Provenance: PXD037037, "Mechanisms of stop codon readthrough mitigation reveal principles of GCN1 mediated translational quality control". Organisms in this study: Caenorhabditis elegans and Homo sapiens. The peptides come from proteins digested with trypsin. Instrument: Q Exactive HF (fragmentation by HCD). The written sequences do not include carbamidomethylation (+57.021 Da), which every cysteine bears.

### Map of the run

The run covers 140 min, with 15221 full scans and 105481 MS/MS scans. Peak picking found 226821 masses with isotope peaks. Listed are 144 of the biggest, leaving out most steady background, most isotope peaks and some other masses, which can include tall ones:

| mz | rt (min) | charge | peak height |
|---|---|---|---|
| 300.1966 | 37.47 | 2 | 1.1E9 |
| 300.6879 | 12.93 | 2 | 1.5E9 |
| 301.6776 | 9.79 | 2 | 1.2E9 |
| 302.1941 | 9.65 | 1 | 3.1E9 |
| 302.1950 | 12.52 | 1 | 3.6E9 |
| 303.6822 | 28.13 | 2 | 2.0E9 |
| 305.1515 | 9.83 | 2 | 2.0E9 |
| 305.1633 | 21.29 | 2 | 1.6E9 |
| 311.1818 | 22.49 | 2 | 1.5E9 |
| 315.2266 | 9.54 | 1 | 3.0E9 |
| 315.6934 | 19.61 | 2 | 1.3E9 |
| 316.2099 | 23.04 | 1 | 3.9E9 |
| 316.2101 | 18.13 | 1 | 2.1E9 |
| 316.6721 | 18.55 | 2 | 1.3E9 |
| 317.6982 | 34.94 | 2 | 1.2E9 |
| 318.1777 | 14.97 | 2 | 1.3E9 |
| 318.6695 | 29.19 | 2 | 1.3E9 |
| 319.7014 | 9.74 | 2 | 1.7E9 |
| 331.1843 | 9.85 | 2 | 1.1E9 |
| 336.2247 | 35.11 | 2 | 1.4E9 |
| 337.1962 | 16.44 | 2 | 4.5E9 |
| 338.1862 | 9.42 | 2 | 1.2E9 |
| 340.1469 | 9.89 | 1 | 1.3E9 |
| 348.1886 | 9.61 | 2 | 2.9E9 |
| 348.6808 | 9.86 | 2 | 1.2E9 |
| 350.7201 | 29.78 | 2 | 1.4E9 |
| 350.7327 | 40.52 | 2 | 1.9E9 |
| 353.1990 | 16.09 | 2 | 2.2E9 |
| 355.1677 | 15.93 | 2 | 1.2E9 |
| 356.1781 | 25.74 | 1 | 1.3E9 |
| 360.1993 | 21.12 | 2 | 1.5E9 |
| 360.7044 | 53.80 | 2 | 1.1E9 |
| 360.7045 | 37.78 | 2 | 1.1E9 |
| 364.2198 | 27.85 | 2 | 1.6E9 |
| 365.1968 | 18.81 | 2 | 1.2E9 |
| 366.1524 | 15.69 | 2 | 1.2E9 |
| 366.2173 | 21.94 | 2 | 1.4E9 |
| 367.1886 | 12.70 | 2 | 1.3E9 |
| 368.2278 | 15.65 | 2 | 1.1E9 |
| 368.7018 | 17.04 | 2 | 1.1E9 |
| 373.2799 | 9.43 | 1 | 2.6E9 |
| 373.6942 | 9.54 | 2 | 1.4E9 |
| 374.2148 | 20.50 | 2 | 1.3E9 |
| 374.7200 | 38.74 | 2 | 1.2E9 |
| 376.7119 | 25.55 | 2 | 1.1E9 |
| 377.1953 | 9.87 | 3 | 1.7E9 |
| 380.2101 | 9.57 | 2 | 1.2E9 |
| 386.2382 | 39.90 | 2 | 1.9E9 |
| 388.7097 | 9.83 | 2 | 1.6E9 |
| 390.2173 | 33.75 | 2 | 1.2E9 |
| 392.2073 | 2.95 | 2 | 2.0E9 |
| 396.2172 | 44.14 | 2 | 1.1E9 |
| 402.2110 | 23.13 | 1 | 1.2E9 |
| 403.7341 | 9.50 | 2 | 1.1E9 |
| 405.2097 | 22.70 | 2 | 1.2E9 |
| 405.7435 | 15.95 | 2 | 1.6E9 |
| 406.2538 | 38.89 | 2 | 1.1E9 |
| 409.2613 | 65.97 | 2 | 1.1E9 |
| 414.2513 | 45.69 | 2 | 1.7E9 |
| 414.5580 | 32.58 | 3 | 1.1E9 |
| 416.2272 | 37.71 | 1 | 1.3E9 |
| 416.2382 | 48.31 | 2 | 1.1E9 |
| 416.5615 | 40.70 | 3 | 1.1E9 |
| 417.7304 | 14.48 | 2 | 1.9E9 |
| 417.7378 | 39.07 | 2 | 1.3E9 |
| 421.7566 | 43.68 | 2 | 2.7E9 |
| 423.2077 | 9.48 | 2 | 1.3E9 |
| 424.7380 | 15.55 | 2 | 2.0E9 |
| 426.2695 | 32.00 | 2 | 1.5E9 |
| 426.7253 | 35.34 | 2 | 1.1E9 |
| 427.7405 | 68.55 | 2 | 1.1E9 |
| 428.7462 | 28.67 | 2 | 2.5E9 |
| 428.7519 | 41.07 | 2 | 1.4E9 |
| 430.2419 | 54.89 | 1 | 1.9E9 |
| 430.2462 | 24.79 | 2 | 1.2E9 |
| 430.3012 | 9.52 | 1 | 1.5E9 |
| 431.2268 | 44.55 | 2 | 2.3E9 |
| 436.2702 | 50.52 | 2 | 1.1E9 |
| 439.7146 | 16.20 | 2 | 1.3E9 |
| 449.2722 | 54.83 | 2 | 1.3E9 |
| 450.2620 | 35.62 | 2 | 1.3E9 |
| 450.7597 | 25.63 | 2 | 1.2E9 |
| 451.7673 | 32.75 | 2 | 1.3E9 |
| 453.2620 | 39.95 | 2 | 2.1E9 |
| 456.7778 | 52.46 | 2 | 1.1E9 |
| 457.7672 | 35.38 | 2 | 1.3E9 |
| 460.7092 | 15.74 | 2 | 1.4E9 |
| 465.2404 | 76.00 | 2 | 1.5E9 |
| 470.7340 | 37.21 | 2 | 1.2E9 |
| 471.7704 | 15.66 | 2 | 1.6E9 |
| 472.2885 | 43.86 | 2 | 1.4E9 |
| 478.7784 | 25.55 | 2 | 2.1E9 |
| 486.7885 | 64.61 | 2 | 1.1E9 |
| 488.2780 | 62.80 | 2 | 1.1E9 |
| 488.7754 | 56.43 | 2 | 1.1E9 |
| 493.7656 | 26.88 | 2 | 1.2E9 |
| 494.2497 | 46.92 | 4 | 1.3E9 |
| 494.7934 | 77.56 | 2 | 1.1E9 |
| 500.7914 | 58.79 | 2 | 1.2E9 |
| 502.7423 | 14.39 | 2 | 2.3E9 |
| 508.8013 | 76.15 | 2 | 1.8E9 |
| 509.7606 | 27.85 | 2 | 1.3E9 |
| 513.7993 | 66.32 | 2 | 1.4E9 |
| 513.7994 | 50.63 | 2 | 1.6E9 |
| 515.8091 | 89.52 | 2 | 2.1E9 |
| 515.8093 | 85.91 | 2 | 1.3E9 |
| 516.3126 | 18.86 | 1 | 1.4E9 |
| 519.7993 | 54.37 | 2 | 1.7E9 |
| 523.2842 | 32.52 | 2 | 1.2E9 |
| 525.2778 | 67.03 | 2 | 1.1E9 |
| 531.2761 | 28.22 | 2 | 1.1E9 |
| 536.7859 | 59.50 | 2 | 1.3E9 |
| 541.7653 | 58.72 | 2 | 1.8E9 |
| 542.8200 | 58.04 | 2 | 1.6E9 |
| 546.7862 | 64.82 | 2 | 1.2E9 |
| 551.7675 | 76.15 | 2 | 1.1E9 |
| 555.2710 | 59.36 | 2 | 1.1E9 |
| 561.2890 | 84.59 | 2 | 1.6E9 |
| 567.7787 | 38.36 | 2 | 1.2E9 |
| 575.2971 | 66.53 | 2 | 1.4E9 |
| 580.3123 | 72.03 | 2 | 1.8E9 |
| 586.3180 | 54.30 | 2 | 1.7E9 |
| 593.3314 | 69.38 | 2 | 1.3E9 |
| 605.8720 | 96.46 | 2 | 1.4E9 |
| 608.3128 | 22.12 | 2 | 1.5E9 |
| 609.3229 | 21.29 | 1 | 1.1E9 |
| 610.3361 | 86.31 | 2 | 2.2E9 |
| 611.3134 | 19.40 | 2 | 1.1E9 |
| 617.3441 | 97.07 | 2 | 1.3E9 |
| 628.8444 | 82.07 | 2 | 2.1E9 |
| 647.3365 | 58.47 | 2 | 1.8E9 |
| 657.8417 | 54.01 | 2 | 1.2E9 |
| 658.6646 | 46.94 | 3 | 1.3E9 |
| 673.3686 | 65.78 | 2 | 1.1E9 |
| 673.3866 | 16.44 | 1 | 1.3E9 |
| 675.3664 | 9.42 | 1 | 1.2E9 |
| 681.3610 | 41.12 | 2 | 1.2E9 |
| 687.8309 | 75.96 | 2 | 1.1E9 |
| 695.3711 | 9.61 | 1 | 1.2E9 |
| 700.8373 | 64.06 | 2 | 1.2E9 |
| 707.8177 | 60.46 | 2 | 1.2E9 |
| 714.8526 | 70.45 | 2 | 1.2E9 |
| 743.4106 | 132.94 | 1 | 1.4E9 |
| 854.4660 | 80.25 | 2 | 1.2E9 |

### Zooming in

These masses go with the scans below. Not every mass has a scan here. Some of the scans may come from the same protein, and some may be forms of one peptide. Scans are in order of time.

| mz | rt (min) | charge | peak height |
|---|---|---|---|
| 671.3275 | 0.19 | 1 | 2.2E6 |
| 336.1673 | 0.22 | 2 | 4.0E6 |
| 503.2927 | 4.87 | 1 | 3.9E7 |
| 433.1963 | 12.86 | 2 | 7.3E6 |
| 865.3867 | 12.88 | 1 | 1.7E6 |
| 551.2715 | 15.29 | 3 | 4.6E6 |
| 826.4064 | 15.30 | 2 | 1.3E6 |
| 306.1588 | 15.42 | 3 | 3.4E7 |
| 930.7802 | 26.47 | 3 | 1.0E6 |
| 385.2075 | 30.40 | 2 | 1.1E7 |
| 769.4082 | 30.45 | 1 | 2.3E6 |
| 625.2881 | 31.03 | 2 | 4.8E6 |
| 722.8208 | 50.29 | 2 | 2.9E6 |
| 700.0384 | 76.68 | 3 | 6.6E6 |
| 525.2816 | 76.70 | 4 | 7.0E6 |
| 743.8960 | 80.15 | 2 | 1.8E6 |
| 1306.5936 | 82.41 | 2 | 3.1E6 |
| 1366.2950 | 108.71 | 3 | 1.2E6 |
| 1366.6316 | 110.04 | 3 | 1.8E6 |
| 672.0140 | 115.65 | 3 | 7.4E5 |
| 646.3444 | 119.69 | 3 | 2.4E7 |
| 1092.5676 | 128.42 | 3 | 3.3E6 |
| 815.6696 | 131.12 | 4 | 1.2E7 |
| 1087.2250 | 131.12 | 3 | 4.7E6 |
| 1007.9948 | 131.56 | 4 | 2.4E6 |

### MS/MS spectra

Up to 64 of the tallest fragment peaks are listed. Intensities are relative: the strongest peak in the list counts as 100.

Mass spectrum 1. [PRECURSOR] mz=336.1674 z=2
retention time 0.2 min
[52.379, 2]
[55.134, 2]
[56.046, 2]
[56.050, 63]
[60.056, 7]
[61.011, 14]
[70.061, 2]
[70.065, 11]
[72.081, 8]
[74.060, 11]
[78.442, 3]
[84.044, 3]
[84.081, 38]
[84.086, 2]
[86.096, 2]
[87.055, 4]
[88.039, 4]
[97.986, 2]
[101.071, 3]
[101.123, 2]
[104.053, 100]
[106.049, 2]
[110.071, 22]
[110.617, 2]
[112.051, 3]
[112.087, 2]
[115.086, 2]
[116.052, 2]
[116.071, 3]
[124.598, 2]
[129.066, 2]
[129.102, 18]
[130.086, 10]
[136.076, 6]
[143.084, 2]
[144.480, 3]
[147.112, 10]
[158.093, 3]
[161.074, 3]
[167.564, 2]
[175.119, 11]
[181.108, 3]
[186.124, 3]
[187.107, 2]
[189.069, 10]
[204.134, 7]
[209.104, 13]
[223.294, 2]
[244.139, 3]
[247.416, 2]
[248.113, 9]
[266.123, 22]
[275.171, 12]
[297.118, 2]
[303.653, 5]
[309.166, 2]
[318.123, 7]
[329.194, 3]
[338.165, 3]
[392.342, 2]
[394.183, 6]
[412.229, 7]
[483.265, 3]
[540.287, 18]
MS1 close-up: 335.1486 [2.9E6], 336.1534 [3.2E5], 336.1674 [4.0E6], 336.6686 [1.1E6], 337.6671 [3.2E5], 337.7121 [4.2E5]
Identified fragments: y1 (147.112) | y2 (204.134) | y3 (275.171) | y4 (412.229) | y5 (483.265) | y6 (540.287) | b2 (189.069) | y1-H2O (129.102) | y1-NH3 (130.086) | y2-H2O (186.124) | y2-NH3 (187.107) | a2 (161.074) | int(GAH) (266.123) | imm K-NH3 (84.081) | imm M (104.053) | imm H (110.071)
Peptide call: MGAHAGK
Match confidence: high, 99%
Protein: Pre-mRNA-splicing factor RBM22 (RBM22, Q9NW64, Homo sapiens)

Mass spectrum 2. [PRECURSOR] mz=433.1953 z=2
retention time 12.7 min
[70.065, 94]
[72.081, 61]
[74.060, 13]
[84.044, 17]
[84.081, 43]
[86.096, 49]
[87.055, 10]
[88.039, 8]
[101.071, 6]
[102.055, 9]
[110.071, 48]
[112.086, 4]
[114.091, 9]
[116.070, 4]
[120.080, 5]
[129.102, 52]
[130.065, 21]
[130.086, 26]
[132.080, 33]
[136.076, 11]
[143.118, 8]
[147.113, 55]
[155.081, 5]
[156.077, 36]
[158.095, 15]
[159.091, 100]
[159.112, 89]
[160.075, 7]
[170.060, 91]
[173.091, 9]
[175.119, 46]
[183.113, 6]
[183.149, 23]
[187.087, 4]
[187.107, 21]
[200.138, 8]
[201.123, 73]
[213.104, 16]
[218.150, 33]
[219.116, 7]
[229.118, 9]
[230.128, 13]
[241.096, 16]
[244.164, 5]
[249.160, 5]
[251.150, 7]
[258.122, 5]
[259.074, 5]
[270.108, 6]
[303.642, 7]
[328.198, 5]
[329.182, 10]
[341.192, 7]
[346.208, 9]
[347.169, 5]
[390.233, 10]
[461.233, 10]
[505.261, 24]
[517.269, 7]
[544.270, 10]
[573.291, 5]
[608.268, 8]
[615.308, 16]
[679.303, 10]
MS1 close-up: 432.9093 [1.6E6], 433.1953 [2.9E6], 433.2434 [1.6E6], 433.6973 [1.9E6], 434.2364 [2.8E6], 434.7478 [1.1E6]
Identified fragments: y1 (147.113) | y2 (218.150) | y3 (346.208) | y4 (461.233) | y5 (608.268) | y6 (679.303) | b2 (258.122) | y1-H2O (129.102) | y1-NH3 (130.086) | y2-H2O (200.138) | y2-NH3 (201.123) | y3-H2O (328.198) | y3-NH3 (329.182) | y5-CH4SO (544.270) | y6-CH4SO (615.308) | a2 (230.128) | imm Q-NH3 (84.044) | imm K-NH3 (84.081) | imm D (88.039) | imm Q (101.071) | imm W (159.091)
Peptide call: WAM(ox)DQAK
Match confidence: high, 99%
Protein: Heparan sulfate 2-O-sulfotransferase 1 (HS2ST1, Q7LGA3, Homo sapiens)

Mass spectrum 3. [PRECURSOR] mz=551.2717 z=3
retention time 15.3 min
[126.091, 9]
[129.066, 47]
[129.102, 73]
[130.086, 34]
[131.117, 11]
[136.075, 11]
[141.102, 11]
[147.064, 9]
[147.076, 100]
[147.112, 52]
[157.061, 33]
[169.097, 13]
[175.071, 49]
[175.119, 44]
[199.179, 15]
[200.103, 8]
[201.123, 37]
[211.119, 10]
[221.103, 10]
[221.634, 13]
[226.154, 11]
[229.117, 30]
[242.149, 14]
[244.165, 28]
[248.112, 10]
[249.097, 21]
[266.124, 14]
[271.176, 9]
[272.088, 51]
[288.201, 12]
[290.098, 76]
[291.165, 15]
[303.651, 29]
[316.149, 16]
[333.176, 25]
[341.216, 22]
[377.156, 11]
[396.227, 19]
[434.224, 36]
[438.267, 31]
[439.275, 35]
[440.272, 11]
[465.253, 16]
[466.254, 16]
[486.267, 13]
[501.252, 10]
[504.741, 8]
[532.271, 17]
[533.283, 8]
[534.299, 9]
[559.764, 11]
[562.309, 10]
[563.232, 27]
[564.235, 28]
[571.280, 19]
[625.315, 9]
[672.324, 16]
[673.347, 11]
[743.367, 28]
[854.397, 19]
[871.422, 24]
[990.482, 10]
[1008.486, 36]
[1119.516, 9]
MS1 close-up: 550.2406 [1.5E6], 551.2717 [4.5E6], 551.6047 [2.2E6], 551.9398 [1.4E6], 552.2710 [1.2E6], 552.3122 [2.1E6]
Identified fragments: y1 (147.112) | y3 (333.176) | y4 (434.224) | y5 (571.280) | y6 (672.324) | y7 (743.367) | y8 (871.422) | y9 (1008.486) | y9++ (504.741) | y11++ (625.315) | b2 (175.071) | b3 (290.098) | y1-H2O (129.102) | y1-NH3 (130.086) | y3-NH3 (316.149) | y8-NH3 (854.397) | y9-H2O (990.482) | y10-NH3 (1119.516) | y10-H2O++ (559.764) | y12-NH3++ (673.347) | b2-H2O (157.061) | b3-H2O (272.088) | a2 (147.076) | int(QA) (200.103) | int(DL-CO) (201.123) | int(DL) (229.117) | int(IQ) (242.149) | int(QH) (266.124)
Peptide call: SSDLIQHQATHTGEK
Match confidence: high, 99%
Protein: Zinc finger protein 629 (ZNF629, Q9UEG4, Homo sapiens)

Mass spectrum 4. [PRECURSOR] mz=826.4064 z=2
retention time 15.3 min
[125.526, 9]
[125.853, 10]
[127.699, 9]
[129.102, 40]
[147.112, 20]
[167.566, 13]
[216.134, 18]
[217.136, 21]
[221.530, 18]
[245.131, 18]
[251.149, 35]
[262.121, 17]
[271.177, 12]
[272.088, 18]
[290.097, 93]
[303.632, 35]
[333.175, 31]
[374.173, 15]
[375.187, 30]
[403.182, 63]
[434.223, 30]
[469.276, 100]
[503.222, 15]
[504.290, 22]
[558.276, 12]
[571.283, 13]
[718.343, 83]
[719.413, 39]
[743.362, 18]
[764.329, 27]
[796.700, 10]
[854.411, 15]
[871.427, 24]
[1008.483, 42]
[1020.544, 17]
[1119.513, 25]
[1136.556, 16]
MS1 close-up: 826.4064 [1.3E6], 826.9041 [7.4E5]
The same neutral mass as scan 3, in a different charge state and at about the same time. The peaks in common include that scan's b3, y1, y3, y4, y5, y7, y8 and y9.
Identified fragments: y1 (147.112) | y3 (333.175) | y4 (434.223) | y5 (571.283) | y7 (743.362) | y8 (871.427) | y9 (1008.483) | b3 (290.097) | b4 (403.182) | y1-H2O (129.102) | y10-NH3 (1119.513) | b3-H2O (272.088) | a4 (375.187)
Peptide call: SSDLIQHQATHTGEK
Match confidence: high, 99%
Protein: Zinc finger protein 629 (ZNF629, Q9UEG4, Homo sapiens)

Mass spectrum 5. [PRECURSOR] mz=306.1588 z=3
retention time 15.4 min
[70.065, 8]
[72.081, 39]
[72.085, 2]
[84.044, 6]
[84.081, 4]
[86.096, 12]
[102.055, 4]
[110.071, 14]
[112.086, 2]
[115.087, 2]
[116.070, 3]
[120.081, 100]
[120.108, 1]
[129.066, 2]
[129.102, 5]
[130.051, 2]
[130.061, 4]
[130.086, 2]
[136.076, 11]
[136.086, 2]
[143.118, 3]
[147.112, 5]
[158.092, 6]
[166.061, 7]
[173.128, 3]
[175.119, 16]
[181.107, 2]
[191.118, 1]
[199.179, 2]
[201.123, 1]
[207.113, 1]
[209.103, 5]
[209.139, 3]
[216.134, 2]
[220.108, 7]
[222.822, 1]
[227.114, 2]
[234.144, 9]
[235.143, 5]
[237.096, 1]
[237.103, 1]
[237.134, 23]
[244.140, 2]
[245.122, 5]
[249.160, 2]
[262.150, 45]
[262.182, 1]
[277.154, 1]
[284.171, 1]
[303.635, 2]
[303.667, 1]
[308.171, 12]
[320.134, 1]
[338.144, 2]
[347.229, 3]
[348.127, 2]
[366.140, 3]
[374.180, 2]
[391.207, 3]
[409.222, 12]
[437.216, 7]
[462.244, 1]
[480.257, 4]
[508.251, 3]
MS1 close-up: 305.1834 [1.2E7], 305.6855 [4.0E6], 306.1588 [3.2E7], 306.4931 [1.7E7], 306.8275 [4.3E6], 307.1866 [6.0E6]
Identified fragments: y1 (175.119) | y2 (262.150) | y3 (409.222) | y4 (480.257) | b2 (237.134) | b3 (308.171) | b4 (437.216) | b5 (508.251) | y1-NH3 (158.092) | y2-H2O (244.140) | y2-NH3 (245.122) | y3-H2O (391.207) | y4-H2O (462.244) | a2 (209.139) | int(HA-CO) (181.107) | int(HA) (209.103) | int(HAE-H2O) (320.134) | int(HAE) (338.144) | imm V (72.081) | imm E-H2O (84.044) | imm E (102.055) | imm H (110.071) | imm R-NH3 (112.086) | imm F (120.081)
Peptide call: VHAEAFSR
Match confidence: high, 99%
Protein: Outer mitochondrial transmembrane helix translocase (ATAD1, Q8NBU5, Homo sapiens)

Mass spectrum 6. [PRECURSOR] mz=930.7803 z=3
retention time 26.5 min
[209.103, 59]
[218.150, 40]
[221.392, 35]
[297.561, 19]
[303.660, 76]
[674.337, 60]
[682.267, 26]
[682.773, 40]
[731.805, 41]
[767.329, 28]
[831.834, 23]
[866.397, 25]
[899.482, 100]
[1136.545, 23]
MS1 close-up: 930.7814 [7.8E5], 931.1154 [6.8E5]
Identified fragments: y2 (218.150) | y6 (674.337) | y8 (899.482) | b2 (209.103) | b13++ (682.267) | b14++ (731.805) | b15++ (767.329) | b13++ isotope (682.773)
Peptide call: HAATHGPADCSEEVAEVKPKPETEAK with an M+2 precursor
Match confidence: fairly high, 90%
Protein: Zinc finger protein 668 (ZNF668, Q96K58, Homo sapiens)

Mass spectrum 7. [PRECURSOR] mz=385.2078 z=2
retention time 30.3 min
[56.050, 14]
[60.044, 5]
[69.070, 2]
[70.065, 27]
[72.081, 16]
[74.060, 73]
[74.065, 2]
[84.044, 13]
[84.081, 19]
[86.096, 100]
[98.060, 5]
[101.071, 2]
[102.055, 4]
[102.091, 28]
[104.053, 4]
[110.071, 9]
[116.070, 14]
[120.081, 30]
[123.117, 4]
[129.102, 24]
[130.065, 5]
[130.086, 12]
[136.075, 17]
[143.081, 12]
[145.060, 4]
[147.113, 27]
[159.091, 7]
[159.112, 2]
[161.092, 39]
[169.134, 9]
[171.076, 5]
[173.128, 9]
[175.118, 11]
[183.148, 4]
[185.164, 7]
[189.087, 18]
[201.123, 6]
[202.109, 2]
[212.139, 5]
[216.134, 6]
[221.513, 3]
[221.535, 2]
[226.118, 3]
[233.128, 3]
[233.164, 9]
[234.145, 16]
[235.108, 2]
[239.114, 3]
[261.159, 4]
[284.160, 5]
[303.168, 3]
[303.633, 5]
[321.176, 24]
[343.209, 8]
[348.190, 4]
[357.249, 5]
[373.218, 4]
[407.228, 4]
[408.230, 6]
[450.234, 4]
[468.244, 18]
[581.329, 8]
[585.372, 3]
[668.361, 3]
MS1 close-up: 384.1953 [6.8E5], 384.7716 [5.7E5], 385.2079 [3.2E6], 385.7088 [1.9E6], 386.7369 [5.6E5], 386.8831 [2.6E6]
Identified fragments: y1 (147.113) | y2 (234.145) | y3 (321.176) | y4 (468.244) | y5 (581.329) | y6 (668.361) | b2 (189.087) | y1-H2O (129.102) | y1-NH3 (130.086) | y2-H2O (216.134) | y3-H2O (303.168) | y4-H2O (450.234) | b2-H2O (171.076) | b3-H2O (284.160) | a1 (74.060) | a2 (161.092) | int(SL-CO) (173.128) | int(SL) (201.123) | int(LF-CO) (233.164) | int(FS) (235.108) | int(LF) (261.159) | int(SLF) (348.190) | imm S (60.044) | imm K-NH3 (84.081) | imm L/I (86.096) | imm F (120.081)
Peptide call: TSLFSSK
Match confidence: high, 99%
Protein: Nucleoporin NDC1 (NDC1, Q9BTX1, Homo sapiens)

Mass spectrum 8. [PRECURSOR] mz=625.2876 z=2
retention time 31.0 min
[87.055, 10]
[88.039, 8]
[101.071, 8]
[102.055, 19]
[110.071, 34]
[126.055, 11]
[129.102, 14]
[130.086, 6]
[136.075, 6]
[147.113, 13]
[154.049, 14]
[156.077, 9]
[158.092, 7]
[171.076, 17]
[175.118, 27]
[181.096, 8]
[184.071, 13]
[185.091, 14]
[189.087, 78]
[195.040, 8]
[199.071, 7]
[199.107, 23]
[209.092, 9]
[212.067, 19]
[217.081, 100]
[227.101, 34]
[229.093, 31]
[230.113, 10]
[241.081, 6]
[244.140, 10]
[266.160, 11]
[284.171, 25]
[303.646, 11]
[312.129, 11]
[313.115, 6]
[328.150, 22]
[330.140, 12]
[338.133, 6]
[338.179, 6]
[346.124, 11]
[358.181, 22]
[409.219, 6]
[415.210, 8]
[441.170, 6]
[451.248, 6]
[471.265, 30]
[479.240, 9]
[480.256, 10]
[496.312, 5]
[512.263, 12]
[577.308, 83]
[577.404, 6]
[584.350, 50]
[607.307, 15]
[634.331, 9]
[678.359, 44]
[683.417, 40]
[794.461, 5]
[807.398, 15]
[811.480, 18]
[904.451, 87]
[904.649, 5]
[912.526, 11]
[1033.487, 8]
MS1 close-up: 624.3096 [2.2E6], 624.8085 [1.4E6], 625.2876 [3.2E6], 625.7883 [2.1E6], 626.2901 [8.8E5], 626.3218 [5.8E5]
Identified fragments: y1 (175.118) | y2 (338.179) | y3 (409.219) | y4 (480.256) | y5 (577.308) | y6 (678.359) | y7 (807.398) | y8 (904.451) | y9 (1033.487) | b2 (217.081) | b3 (346.124) | y1-NH3 (158.092) | b2-H2O (199.071) | a2 (189.087) | int(TP-H2O) (181.096) | int(TP) (199.107) | int(EP-H2O) (209.092) | int(EP) (227.101) | int(PET) (328.150) | imm E (102.055) | imm Y (136.075)
Peptide call: SEEPETPAAYR
Match confidence: high, 99%
Protein: Ubiquinol-cytochrome c reductase complex assembly factor 4 (UQCC4, Q4G0I0, Homo sapiens)

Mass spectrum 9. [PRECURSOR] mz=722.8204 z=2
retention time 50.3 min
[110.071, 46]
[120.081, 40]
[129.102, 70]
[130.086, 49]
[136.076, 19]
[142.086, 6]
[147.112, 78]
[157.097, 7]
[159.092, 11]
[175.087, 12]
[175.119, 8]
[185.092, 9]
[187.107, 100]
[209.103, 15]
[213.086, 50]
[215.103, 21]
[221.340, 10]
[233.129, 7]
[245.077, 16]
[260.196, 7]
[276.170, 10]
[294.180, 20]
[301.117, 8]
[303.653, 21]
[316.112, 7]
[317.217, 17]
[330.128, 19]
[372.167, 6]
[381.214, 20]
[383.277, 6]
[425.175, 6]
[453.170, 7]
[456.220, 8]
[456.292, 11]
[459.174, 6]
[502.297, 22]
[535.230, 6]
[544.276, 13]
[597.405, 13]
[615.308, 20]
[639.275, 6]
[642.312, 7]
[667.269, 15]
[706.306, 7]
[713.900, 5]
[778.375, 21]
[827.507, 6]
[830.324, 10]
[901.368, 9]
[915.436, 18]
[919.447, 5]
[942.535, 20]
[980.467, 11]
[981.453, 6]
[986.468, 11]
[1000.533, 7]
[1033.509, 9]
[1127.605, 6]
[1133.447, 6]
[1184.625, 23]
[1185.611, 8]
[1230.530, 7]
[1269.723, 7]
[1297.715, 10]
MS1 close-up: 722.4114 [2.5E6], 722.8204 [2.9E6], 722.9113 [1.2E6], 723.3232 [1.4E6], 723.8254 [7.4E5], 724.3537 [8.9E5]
Identified fragments: y1 (147.112) | y2 (294.180) | y3 (381.214) | y4 (544.276) | y5 (615.308) | y6 (778.375) | y7 (915.436) | y8 (986.468) | y10 (1230.530) | b2 (215.103) | b3 (330.128) | b4 (459.174) | b6 (667.269) | b7 (830.324) | b8 (901.368) | y1-H2O (129.102) | y1-NH3 (130.086) | y2-H2O (276.170) | b10-H2O (1133.447) | a2 (187.107) | a6 (639.275) | int(AH) (209.103) | int(DE) (245.077) | int(DEA) (316.112) | int(AHY) (372.167) | int(DEAH) (453.170) | int(HYAY) (535.230) | imm H (110.071) | imm F (120.081) | imm Y (136.076)
Peptide call: DVDEAHYAYSFK
Match confidence: high, 99%
Protein: Transcription elongation factor SPT6 (SUPT6H, Q7KZ85, Homo sapiens)

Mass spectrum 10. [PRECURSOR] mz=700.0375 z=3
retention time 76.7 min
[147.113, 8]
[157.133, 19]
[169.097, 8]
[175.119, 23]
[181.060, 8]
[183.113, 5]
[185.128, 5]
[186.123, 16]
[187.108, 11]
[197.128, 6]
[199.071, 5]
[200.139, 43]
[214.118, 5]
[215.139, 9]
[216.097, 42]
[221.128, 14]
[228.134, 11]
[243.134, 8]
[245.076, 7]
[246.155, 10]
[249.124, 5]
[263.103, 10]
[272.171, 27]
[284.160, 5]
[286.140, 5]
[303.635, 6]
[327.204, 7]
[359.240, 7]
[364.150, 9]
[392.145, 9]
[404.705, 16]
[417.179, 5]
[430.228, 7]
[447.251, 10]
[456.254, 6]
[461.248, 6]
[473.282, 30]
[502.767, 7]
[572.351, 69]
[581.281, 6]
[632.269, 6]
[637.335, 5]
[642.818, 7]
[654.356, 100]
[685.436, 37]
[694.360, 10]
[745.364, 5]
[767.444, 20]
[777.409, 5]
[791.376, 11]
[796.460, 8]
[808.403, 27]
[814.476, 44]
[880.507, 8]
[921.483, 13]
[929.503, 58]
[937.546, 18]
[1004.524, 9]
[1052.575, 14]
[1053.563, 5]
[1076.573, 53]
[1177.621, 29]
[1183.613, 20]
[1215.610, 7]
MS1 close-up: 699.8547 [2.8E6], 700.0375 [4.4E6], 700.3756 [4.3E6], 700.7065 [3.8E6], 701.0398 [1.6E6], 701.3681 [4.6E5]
Identified fragments: y1 (175.119) | y2 (246.155) | y8++ (430.228) | y16++ (921.483) | b10 (1076.573) | b14++ (777.409) | y9-H2O (1004.524) | y9-H2O++ (502.767) | precursor-NH3+++ (694.360)
Peptide call: AGQKLIDVNHYAKDEVAAR
Match confidence: fairly high, 90%
Protein: Spectrin alpha chain, non-erythrocytic 1 (SPTAN1, Q13813, Homo sapiens)

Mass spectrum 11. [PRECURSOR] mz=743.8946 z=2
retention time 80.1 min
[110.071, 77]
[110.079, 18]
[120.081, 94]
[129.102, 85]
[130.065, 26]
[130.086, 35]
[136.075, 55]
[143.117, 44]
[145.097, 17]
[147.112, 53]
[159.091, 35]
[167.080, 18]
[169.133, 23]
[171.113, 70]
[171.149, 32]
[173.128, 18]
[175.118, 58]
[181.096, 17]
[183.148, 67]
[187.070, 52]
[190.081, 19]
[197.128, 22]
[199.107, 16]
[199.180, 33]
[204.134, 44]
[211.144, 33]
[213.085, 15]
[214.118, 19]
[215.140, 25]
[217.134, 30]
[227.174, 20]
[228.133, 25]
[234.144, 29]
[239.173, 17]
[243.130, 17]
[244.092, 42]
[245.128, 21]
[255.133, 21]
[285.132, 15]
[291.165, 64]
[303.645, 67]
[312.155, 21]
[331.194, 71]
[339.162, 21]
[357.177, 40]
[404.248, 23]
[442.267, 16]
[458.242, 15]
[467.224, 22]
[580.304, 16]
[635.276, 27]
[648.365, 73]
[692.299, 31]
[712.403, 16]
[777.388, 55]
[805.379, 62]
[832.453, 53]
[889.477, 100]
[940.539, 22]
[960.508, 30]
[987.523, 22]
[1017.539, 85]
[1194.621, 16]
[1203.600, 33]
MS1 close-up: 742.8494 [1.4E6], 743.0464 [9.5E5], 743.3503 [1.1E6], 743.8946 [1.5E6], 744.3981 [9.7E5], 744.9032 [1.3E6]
Identified fragments: y1 (147.112) | y2 (204.134) | y3 (291.165) | y4 (404.248) | y6 (648.365) | y8 (832.453) | y9 (889.477) | y10 (960.508) | y11 (1017.539) | y13 (1203.600) | b2 (171.113) | y1-H2O (129.102) | y1-NH3 (130.086) | b7-H2O (580.304) | a2 (143.117) | int(GLG) (228.133) | int(GEG) (244.092) | int(GPSP) (339.162) | int(GLGE) (357.177) | imm F (120.081)
Peptide call: IGLGEGAGPSPFLSGK
Match confidence: high, 99%
Protein: Zinc finger protein 629 (ZNF629, Q9UEG4, Homo sapiens)

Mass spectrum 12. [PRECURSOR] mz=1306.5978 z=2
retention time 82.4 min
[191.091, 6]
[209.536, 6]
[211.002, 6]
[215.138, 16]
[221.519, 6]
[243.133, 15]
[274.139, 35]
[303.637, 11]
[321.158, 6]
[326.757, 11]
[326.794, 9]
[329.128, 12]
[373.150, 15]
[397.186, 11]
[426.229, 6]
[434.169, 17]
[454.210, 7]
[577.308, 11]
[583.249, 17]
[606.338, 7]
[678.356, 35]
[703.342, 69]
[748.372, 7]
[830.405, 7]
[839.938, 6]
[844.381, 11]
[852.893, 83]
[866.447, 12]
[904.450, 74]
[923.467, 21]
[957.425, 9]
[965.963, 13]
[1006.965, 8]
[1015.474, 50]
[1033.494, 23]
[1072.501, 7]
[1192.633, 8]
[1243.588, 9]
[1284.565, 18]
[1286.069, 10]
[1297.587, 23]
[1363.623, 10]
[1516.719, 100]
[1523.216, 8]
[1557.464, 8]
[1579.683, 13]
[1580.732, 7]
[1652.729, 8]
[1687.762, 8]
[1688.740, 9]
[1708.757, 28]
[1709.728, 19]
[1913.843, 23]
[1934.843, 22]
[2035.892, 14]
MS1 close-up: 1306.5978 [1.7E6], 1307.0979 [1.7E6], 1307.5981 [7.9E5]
Relative to scan 8, this peptide measures about 1362.62 Da heavier. Shared peaks include scan 8's y5, y6, y8 and y9. Shifted by that mass: that scan's b3 to 1708.757 (b15 here).
Identified fragments: y5 (577.308) | y6 (678.356) | y8 (904.450) | y9 (1033.494) | y12++ (703.342) | y15++ (852.893) | y18++ (1015.474) | b3 (397.186) | b4 (454.210) | b5 (583.249) | b12 (1363.623) | b15 (1708.757) | b17 (1934.843) | b18 (2035.892) | y2-NH3 (321.158) | y15-NH3 (1687.762) | y15-NH3++ (844.381) | y17-NH3 (1913.843) | y17-NH3++ (957.425) | y18-NH3++ (1006.965) | precursor-H2O++ (1297.587) | int(WGE) (373.150)
Peptide call: (pyro)-QVWGEVPEPSDRSEEPETPAAYR
Match confidence: fairly high, 90%
Protein: Ubiquinol-cytochrome c reductase complex assembly factor 4 (UQCC4, Q4G0I0, Homo sapiens)

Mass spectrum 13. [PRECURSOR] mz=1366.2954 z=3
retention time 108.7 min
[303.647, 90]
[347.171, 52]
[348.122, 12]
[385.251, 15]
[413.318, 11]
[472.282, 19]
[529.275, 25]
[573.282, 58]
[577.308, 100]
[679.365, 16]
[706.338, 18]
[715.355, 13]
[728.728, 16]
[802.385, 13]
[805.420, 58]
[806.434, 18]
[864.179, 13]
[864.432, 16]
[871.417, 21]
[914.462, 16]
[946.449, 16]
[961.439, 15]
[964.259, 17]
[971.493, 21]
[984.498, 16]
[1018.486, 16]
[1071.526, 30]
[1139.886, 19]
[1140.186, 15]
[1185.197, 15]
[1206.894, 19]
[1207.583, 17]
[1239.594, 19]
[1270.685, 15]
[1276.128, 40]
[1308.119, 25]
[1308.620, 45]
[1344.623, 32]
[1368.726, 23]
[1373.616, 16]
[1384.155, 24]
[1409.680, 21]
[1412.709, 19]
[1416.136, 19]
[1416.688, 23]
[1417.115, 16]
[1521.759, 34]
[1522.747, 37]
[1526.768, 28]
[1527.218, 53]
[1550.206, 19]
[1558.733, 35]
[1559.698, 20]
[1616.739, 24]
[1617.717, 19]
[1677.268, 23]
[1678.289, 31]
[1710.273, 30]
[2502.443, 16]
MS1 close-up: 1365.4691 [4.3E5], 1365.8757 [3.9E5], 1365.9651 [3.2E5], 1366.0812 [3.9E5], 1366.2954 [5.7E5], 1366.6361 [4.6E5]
Identified fragments: y5 (577.308) | y7 (805.420) | y10++ (573.282) | y22++ (1239.594) | y23++ (1308.119) | y28++ (1558.733) | b3 (347.171) | b14 (1617.717) | y23-CH4SO++ (1276.128) | y28-NH3++ (1550.206) | y23++ isotope (1308.620)
Peptide call: AQFMSLWDGLDTDHSCQVIVM(ox)GATNRPQDLDSAIMR with an M+2 precursor
Match confidence: low, 55%
Protein: Outer mitochondrial transmembrane helix translocase (ATAD1, Q8NBU5, Homo sapiens), if the peptide is right

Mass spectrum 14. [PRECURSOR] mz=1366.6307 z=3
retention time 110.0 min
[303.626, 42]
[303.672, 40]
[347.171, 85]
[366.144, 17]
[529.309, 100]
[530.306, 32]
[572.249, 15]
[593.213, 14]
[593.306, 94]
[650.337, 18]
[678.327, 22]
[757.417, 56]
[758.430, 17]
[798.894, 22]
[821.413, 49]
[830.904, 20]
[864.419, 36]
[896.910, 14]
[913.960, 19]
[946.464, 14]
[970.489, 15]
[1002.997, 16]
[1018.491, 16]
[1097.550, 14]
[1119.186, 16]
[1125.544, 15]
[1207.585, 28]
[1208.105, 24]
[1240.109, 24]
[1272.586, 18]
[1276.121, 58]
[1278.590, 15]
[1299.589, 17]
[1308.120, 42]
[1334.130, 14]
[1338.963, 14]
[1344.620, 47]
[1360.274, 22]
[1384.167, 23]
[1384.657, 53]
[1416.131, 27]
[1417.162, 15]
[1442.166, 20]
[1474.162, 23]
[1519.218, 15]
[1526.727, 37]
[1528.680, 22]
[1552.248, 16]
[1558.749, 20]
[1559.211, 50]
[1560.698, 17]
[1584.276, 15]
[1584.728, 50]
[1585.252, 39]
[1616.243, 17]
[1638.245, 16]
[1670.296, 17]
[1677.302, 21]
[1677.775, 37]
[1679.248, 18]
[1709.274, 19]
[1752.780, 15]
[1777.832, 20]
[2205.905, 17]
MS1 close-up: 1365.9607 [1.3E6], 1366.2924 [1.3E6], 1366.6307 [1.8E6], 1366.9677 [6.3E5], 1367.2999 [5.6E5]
Identified fragments: y5 (593.306) | y7 (821.413) | y15++ (830.904) | y23++ (1308.120) | y28++ (1558.749) | y29++ (1616.243) | y30++ (1709.274) | b3 (347.171) | b6 (678.327) | b7 (864.419) | y5-CH4SO (529.309) | y7-CH4SO (757.417) | y10-CH4SO (1097.550) | y11-H2O++ (650.337) | y23-CH4SO++ (1276.121) | y23-NH3++ (1299.589) | y28-CH4SO++ (1526.727)
Peptide call: AQFMSLWDGLDTDHSCQVIVMGATNRPQDLDSAIM(ox)R with an M+3 precursor
Match confidence: low, 55%
Close rivals: AQFMSLWDGLDTDHSCQVIVMGATN(deam)RPQDLDSAIM(ox)R with an M+2 precursor (very low, 5%)
The extra dalton could be deamidation or an isotope peak.
Protein: Outer mitochondrial transmembrane helix translocase (ATAD1, Q8NBU5, Homo sapiens), if the peptide is right

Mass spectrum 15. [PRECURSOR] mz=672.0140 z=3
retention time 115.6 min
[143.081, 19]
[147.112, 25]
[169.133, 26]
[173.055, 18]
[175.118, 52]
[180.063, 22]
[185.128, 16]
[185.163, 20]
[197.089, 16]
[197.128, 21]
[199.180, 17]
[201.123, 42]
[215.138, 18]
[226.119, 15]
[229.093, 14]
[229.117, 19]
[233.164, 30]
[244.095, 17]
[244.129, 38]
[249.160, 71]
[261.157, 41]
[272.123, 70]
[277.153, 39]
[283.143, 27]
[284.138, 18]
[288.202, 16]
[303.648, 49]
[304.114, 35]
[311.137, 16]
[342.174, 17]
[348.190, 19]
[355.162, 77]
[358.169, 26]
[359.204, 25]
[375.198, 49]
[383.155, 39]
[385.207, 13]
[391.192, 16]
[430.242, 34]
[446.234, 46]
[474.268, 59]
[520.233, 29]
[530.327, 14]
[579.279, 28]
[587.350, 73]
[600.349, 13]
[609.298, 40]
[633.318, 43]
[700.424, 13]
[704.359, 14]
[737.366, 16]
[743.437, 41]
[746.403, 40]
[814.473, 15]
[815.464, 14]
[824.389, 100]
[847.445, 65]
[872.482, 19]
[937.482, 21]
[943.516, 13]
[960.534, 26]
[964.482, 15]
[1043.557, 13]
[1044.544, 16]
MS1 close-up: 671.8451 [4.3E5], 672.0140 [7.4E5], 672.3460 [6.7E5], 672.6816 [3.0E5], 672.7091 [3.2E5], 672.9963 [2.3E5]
Identified fragments: y1 (175.118) | y3 (359.204) | y4 (446.234) | y5 (609.298) | y6 (737.366) | y7 (824.389) | y8 (937.482) | b2 (277.153) | b3 (348.190) | b6 (704.359) | b8 (964.482) | y3-NH3 (342.174) | a2 (249.160)
Peptide call: YLALQDLM(ox)LLSQYSPSR
Match confidence: high, 99%
Protein: Nucleoporin NDC1 (NDC1, Q9BTX1, Homo sapiens)
Another precursor seems to contribute: DGVFLYFEDNAGVIVNNK [z=3] - y1 (147.112) | b2 (173.055) | y2 (261.157) | b3 (272.123) | y3 (375.198) | y4 (474.268) | y5 (587.350) | y7 (743.437) | y8 (814.473)

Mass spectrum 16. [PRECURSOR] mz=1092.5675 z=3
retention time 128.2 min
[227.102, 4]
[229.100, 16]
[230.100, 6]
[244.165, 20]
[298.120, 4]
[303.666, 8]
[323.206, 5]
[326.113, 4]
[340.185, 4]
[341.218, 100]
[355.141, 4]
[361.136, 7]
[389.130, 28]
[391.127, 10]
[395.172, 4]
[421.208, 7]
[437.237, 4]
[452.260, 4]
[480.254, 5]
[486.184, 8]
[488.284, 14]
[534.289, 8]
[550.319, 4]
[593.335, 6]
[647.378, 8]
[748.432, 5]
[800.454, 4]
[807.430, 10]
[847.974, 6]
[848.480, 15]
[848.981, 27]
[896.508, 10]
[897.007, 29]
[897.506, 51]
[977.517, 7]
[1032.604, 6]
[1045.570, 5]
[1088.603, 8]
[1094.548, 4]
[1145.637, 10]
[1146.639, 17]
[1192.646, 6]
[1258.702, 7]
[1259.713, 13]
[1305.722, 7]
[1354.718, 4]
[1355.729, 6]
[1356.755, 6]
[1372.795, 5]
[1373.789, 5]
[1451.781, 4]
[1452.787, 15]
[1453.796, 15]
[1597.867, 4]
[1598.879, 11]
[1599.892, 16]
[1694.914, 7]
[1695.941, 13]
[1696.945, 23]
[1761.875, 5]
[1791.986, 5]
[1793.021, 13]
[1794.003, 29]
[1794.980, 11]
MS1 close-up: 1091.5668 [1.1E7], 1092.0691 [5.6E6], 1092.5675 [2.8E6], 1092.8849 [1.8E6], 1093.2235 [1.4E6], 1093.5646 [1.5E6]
Identified fragments: y16 (1761.875) | b5 (480.254) | b6 (593.335) | b8 (807.430) | b20++ (1094.548) | a3 (244.165) | a5 (452.260)
Peptide call: SIAAHLVDPLNM(ox)HVTWSDIAGLDDVITDLK
Match confidence: low, 45%
Protein: Outer mitochondrial transmembrane helix translocase (ATAD1, Q8NBU5, Homo sapiens), if the peptide is right

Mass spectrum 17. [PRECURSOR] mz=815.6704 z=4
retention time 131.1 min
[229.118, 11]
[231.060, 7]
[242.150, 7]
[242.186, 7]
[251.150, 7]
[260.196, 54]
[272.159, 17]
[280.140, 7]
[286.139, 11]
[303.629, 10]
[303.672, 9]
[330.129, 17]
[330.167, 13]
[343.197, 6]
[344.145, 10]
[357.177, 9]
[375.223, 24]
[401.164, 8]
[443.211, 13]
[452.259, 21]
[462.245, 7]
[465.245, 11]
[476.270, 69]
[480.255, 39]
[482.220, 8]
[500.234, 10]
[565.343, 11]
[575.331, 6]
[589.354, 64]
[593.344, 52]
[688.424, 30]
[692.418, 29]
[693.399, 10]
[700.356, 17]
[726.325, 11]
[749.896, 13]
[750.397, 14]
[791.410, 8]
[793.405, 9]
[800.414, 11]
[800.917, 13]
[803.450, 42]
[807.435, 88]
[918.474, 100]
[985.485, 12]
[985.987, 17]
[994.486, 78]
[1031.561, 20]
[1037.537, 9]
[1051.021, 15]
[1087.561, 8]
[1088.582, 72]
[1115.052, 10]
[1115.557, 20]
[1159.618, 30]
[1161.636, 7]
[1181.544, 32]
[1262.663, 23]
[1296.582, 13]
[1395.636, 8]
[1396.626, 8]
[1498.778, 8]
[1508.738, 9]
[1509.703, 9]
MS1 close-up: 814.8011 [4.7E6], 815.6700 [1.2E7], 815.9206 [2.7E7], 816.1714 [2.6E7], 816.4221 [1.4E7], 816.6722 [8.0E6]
Identified fragments: y2 (260.196) | y3 (375.223) | y4 (476.270) | y5 (589.354) | y6 (688.424) | y7 (803.450) | y8 (918.474) | y9 (1031.561) | y10 (1088.582) | y11 (1159.618) | b3 (272.159) | b4 (343.197) | b5 (480.255) | b6 (593.344) | b8 (807.435) | b12 (1262.663) | b13++ (700.356) | b14 (1498.778) | b14++ (749.896) | b15++ (800.414) | b18++ (994.486) | b19++ (1051.021) | b21++ (1115.052) | y2-H2O (242.186) | b5-H2O (462.245) | b6-H2O (575.331) | b15-H2O++ (791.410) | b18-H2O++ (985.485) | a5 (452.259) | a6 (565.343) | int(DI) (229.118) | int(DD) (231.060) | int(IAG) (242.150) | int(HL) (251.150) | int(AAH) (280.140) | int(GLD) (286.139) | int(DDV) (330.129) | int(ITD) (330.167) | int(LDD) (344.145) | int(DIAG) (357.177) | int(GLDD) (401.164) | int(LDDV) (443.211) | int(HLVD) (465.245) | int(NMHV) (482.220) | b14++ isotope (750.397) | b15++ isotope (800.917) | b18-H2O++ isotope (985.987) | b21++ isotope (1115.557)
Peptide call: SIAAHLVDPLNMHVTWSDIAGLDDVITDLK
Match confidence: high, 99%
Protein: Outer mitochondrial transmembrane helix translocase (ATAD1, Q8NBU5, Homo sapiens)

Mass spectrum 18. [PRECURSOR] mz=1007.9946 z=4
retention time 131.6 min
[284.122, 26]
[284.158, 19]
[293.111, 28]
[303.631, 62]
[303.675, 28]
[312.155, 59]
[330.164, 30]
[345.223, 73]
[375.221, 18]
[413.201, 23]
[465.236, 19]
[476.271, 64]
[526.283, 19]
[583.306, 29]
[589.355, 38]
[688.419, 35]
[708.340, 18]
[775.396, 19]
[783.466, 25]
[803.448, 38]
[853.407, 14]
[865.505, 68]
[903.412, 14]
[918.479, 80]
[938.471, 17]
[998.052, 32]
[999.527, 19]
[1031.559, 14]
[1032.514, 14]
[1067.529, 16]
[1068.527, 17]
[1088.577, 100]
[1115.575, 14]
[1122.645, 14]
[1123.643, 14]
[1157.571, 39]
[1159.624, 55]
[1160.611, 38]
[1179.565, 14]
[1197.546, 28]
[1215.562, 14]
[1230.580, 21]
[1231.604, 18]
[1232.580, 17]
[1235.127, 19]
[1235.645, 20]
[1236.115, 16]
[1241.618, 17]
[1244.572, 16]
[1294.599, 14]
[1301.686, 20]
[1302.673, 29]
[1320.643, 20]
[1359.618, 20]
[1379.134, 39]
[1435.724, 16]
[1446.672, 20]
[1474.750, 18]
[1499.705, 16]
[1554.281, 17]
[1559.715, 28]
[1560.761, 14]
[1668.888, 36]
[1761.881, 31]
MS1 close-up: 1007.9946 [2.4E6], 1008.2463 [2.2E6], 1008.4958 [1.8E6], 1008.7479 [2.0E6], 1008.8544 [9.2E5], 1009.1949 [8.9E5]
Identified fragments: y3 (375.221) | y4 (476.271) | y5 (589.355) | y6 (688.419) | y7 (803.448) | y8 (918.479) | y9 (1031.559) | y10 (1088.577) | y11 (1159.624) | y14 (1474.750) | y16 (1761.881) | y18++ (999.527) | y22++ (1235.127) | b3 (330.164) | b11 (1232.580) | b14 (1559.715) | b3-H2O (312.155)
Peptide call: LSEYEMSIAAHLVDPLNM(ox)HVTWSDIAGLDDVITDLK with an M+1 precursor
Match confidence: low, 60%
Close rivals: LSEYEMSIAAHLVDPLN(deam)M(ox)HVTWSDIAGLDDVITDLK (very low, 15%); LSEYEM(ox)SIAAHLVDPLNMHVTWSDIAGLDDVITDLK with an M+1 precursor (very low, 15%)
Protein: Outer mitochondrial transmembrane helix translocase (ATAD1, Q8NBU5, Homo sapiens)

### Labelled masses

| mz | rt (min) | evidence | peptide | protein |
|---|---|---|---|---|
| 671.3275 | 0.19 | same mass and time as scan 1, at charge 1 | MGAHAGK | RBM22 |
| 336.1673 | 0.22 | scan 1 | MGAHAGK | RBM22 |
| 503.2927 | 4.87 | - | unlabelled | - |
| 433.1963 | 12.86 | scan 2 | WAM(ox)DQAK | HS2ST1 |
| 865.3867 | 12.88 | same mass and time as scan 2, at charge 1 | WAM(ox)DQAK | HS2ST1 |
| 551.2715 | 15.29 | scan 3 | SSDLIQHQATHTGEK | ZNF629 |
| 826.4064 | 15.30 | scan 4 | SSDLIQHQATHTGEK | ZNF629 |
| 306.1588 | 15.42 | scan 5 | VHAEAFSR | ATAD1 |
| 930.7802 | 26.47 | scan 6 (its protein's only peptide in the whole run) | HAATHGPADCSEEVAEVKPKPETEAK with an M+2 precursor | ZNF668 (rests on one peptide) |
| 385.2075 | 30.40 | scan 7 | TSLFSSK | NDC1 |
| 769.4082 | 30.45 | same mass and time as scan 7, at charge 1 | TSLFSSK | NDC1 |
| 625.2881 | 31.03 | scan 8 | SEEPETPAAYR | UQCC4 |
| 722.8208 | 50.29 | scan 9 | DVDEAHYAYSFK | SUPT6H |
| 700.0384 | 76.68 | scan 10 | AGQKLIDVNHYAKDEVAAR | SPTAN1 |
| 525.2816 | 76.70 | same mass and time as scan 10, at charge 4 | AGQKLIDVNHYAKDEVAAR | SPTAN1 |
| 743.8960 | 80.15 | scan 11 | IGLGEGAGPSPFLSGK | ZNF629 |
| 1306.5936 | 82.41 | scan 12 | (pyro)-QVWGEVPEPSDRSEEPETPAAYR | UQCC4 |
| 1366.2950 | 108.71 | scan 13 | AQFMSLWDGLDTDHSCQVIVM(ox)GATNRPQDLDSAIMR with an M+2 precursor (uncertain) | ATAD1, if the peptide is right |
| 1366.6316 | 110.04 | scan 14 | AQFMSLWDGLDTDHSCQVIVMGATNRPQDLDSAIM(ox)R with an M+3 precursor (uncertain) | ATAD1, if the peptide is right |
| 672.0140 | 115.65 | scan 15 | YLALQDLM(ox)LLSQYSPSR | NDC1 |
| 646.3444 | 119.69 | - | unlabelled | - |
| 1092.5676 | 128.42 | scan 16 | SIAAHLVDPLNM(ox)HVTWSDIAGLDDVITDLK (only a guess) | ATAD1, if the peptide is right |
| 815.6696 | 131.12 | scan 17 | SIAAHLVDPLNMHVTWSDIAGLDDVITDLK | ATAD1 |
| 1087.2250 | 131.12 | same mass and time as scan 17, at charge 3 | SIAAHLVDPLNMHVTWSDIAGLDDVITDLK | ATAD1 |
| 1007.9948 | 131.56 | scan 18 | LSEYEMSIAAHLVDPLNM(ox)HVTWSDIAGLDDVITDLK with an M+1 precursor (modification uncertain) | ATAD1 |

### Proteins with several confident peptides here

- Scans 3, 4 and 11: 2 peptides of Zinc finger protein 629 (ZNF629, Q9UEG4, Homo sapiens). These scans cover residues 274-288 and 697-712 of its 869 residues.
- Scans 5, 17 and 18: 3 peptides of Outer mitochondrial transmembrane helix translocase (ATAD1, Q8NBU5, Homo sapiens). These scans cover residues 2-9 and 69-104 of its 361 residues. Scans 13, 14 and 16 may belong here too.
- Scans 7 and 15: 2 peptides of Nucleoporin NDC1 (NDC1, Q9BTX1, Homo sapiens). These scans cover residues 329-345 and 431-437 of its 674 residues.
- Scans 8 and 12: 2 peptides of Ubiquinol-cytochrome c reductase complex assembly factor 4 (UQCC4, Q4G0I0, Homo sapiens). These scans cover residues 107-129 of its 132 residues.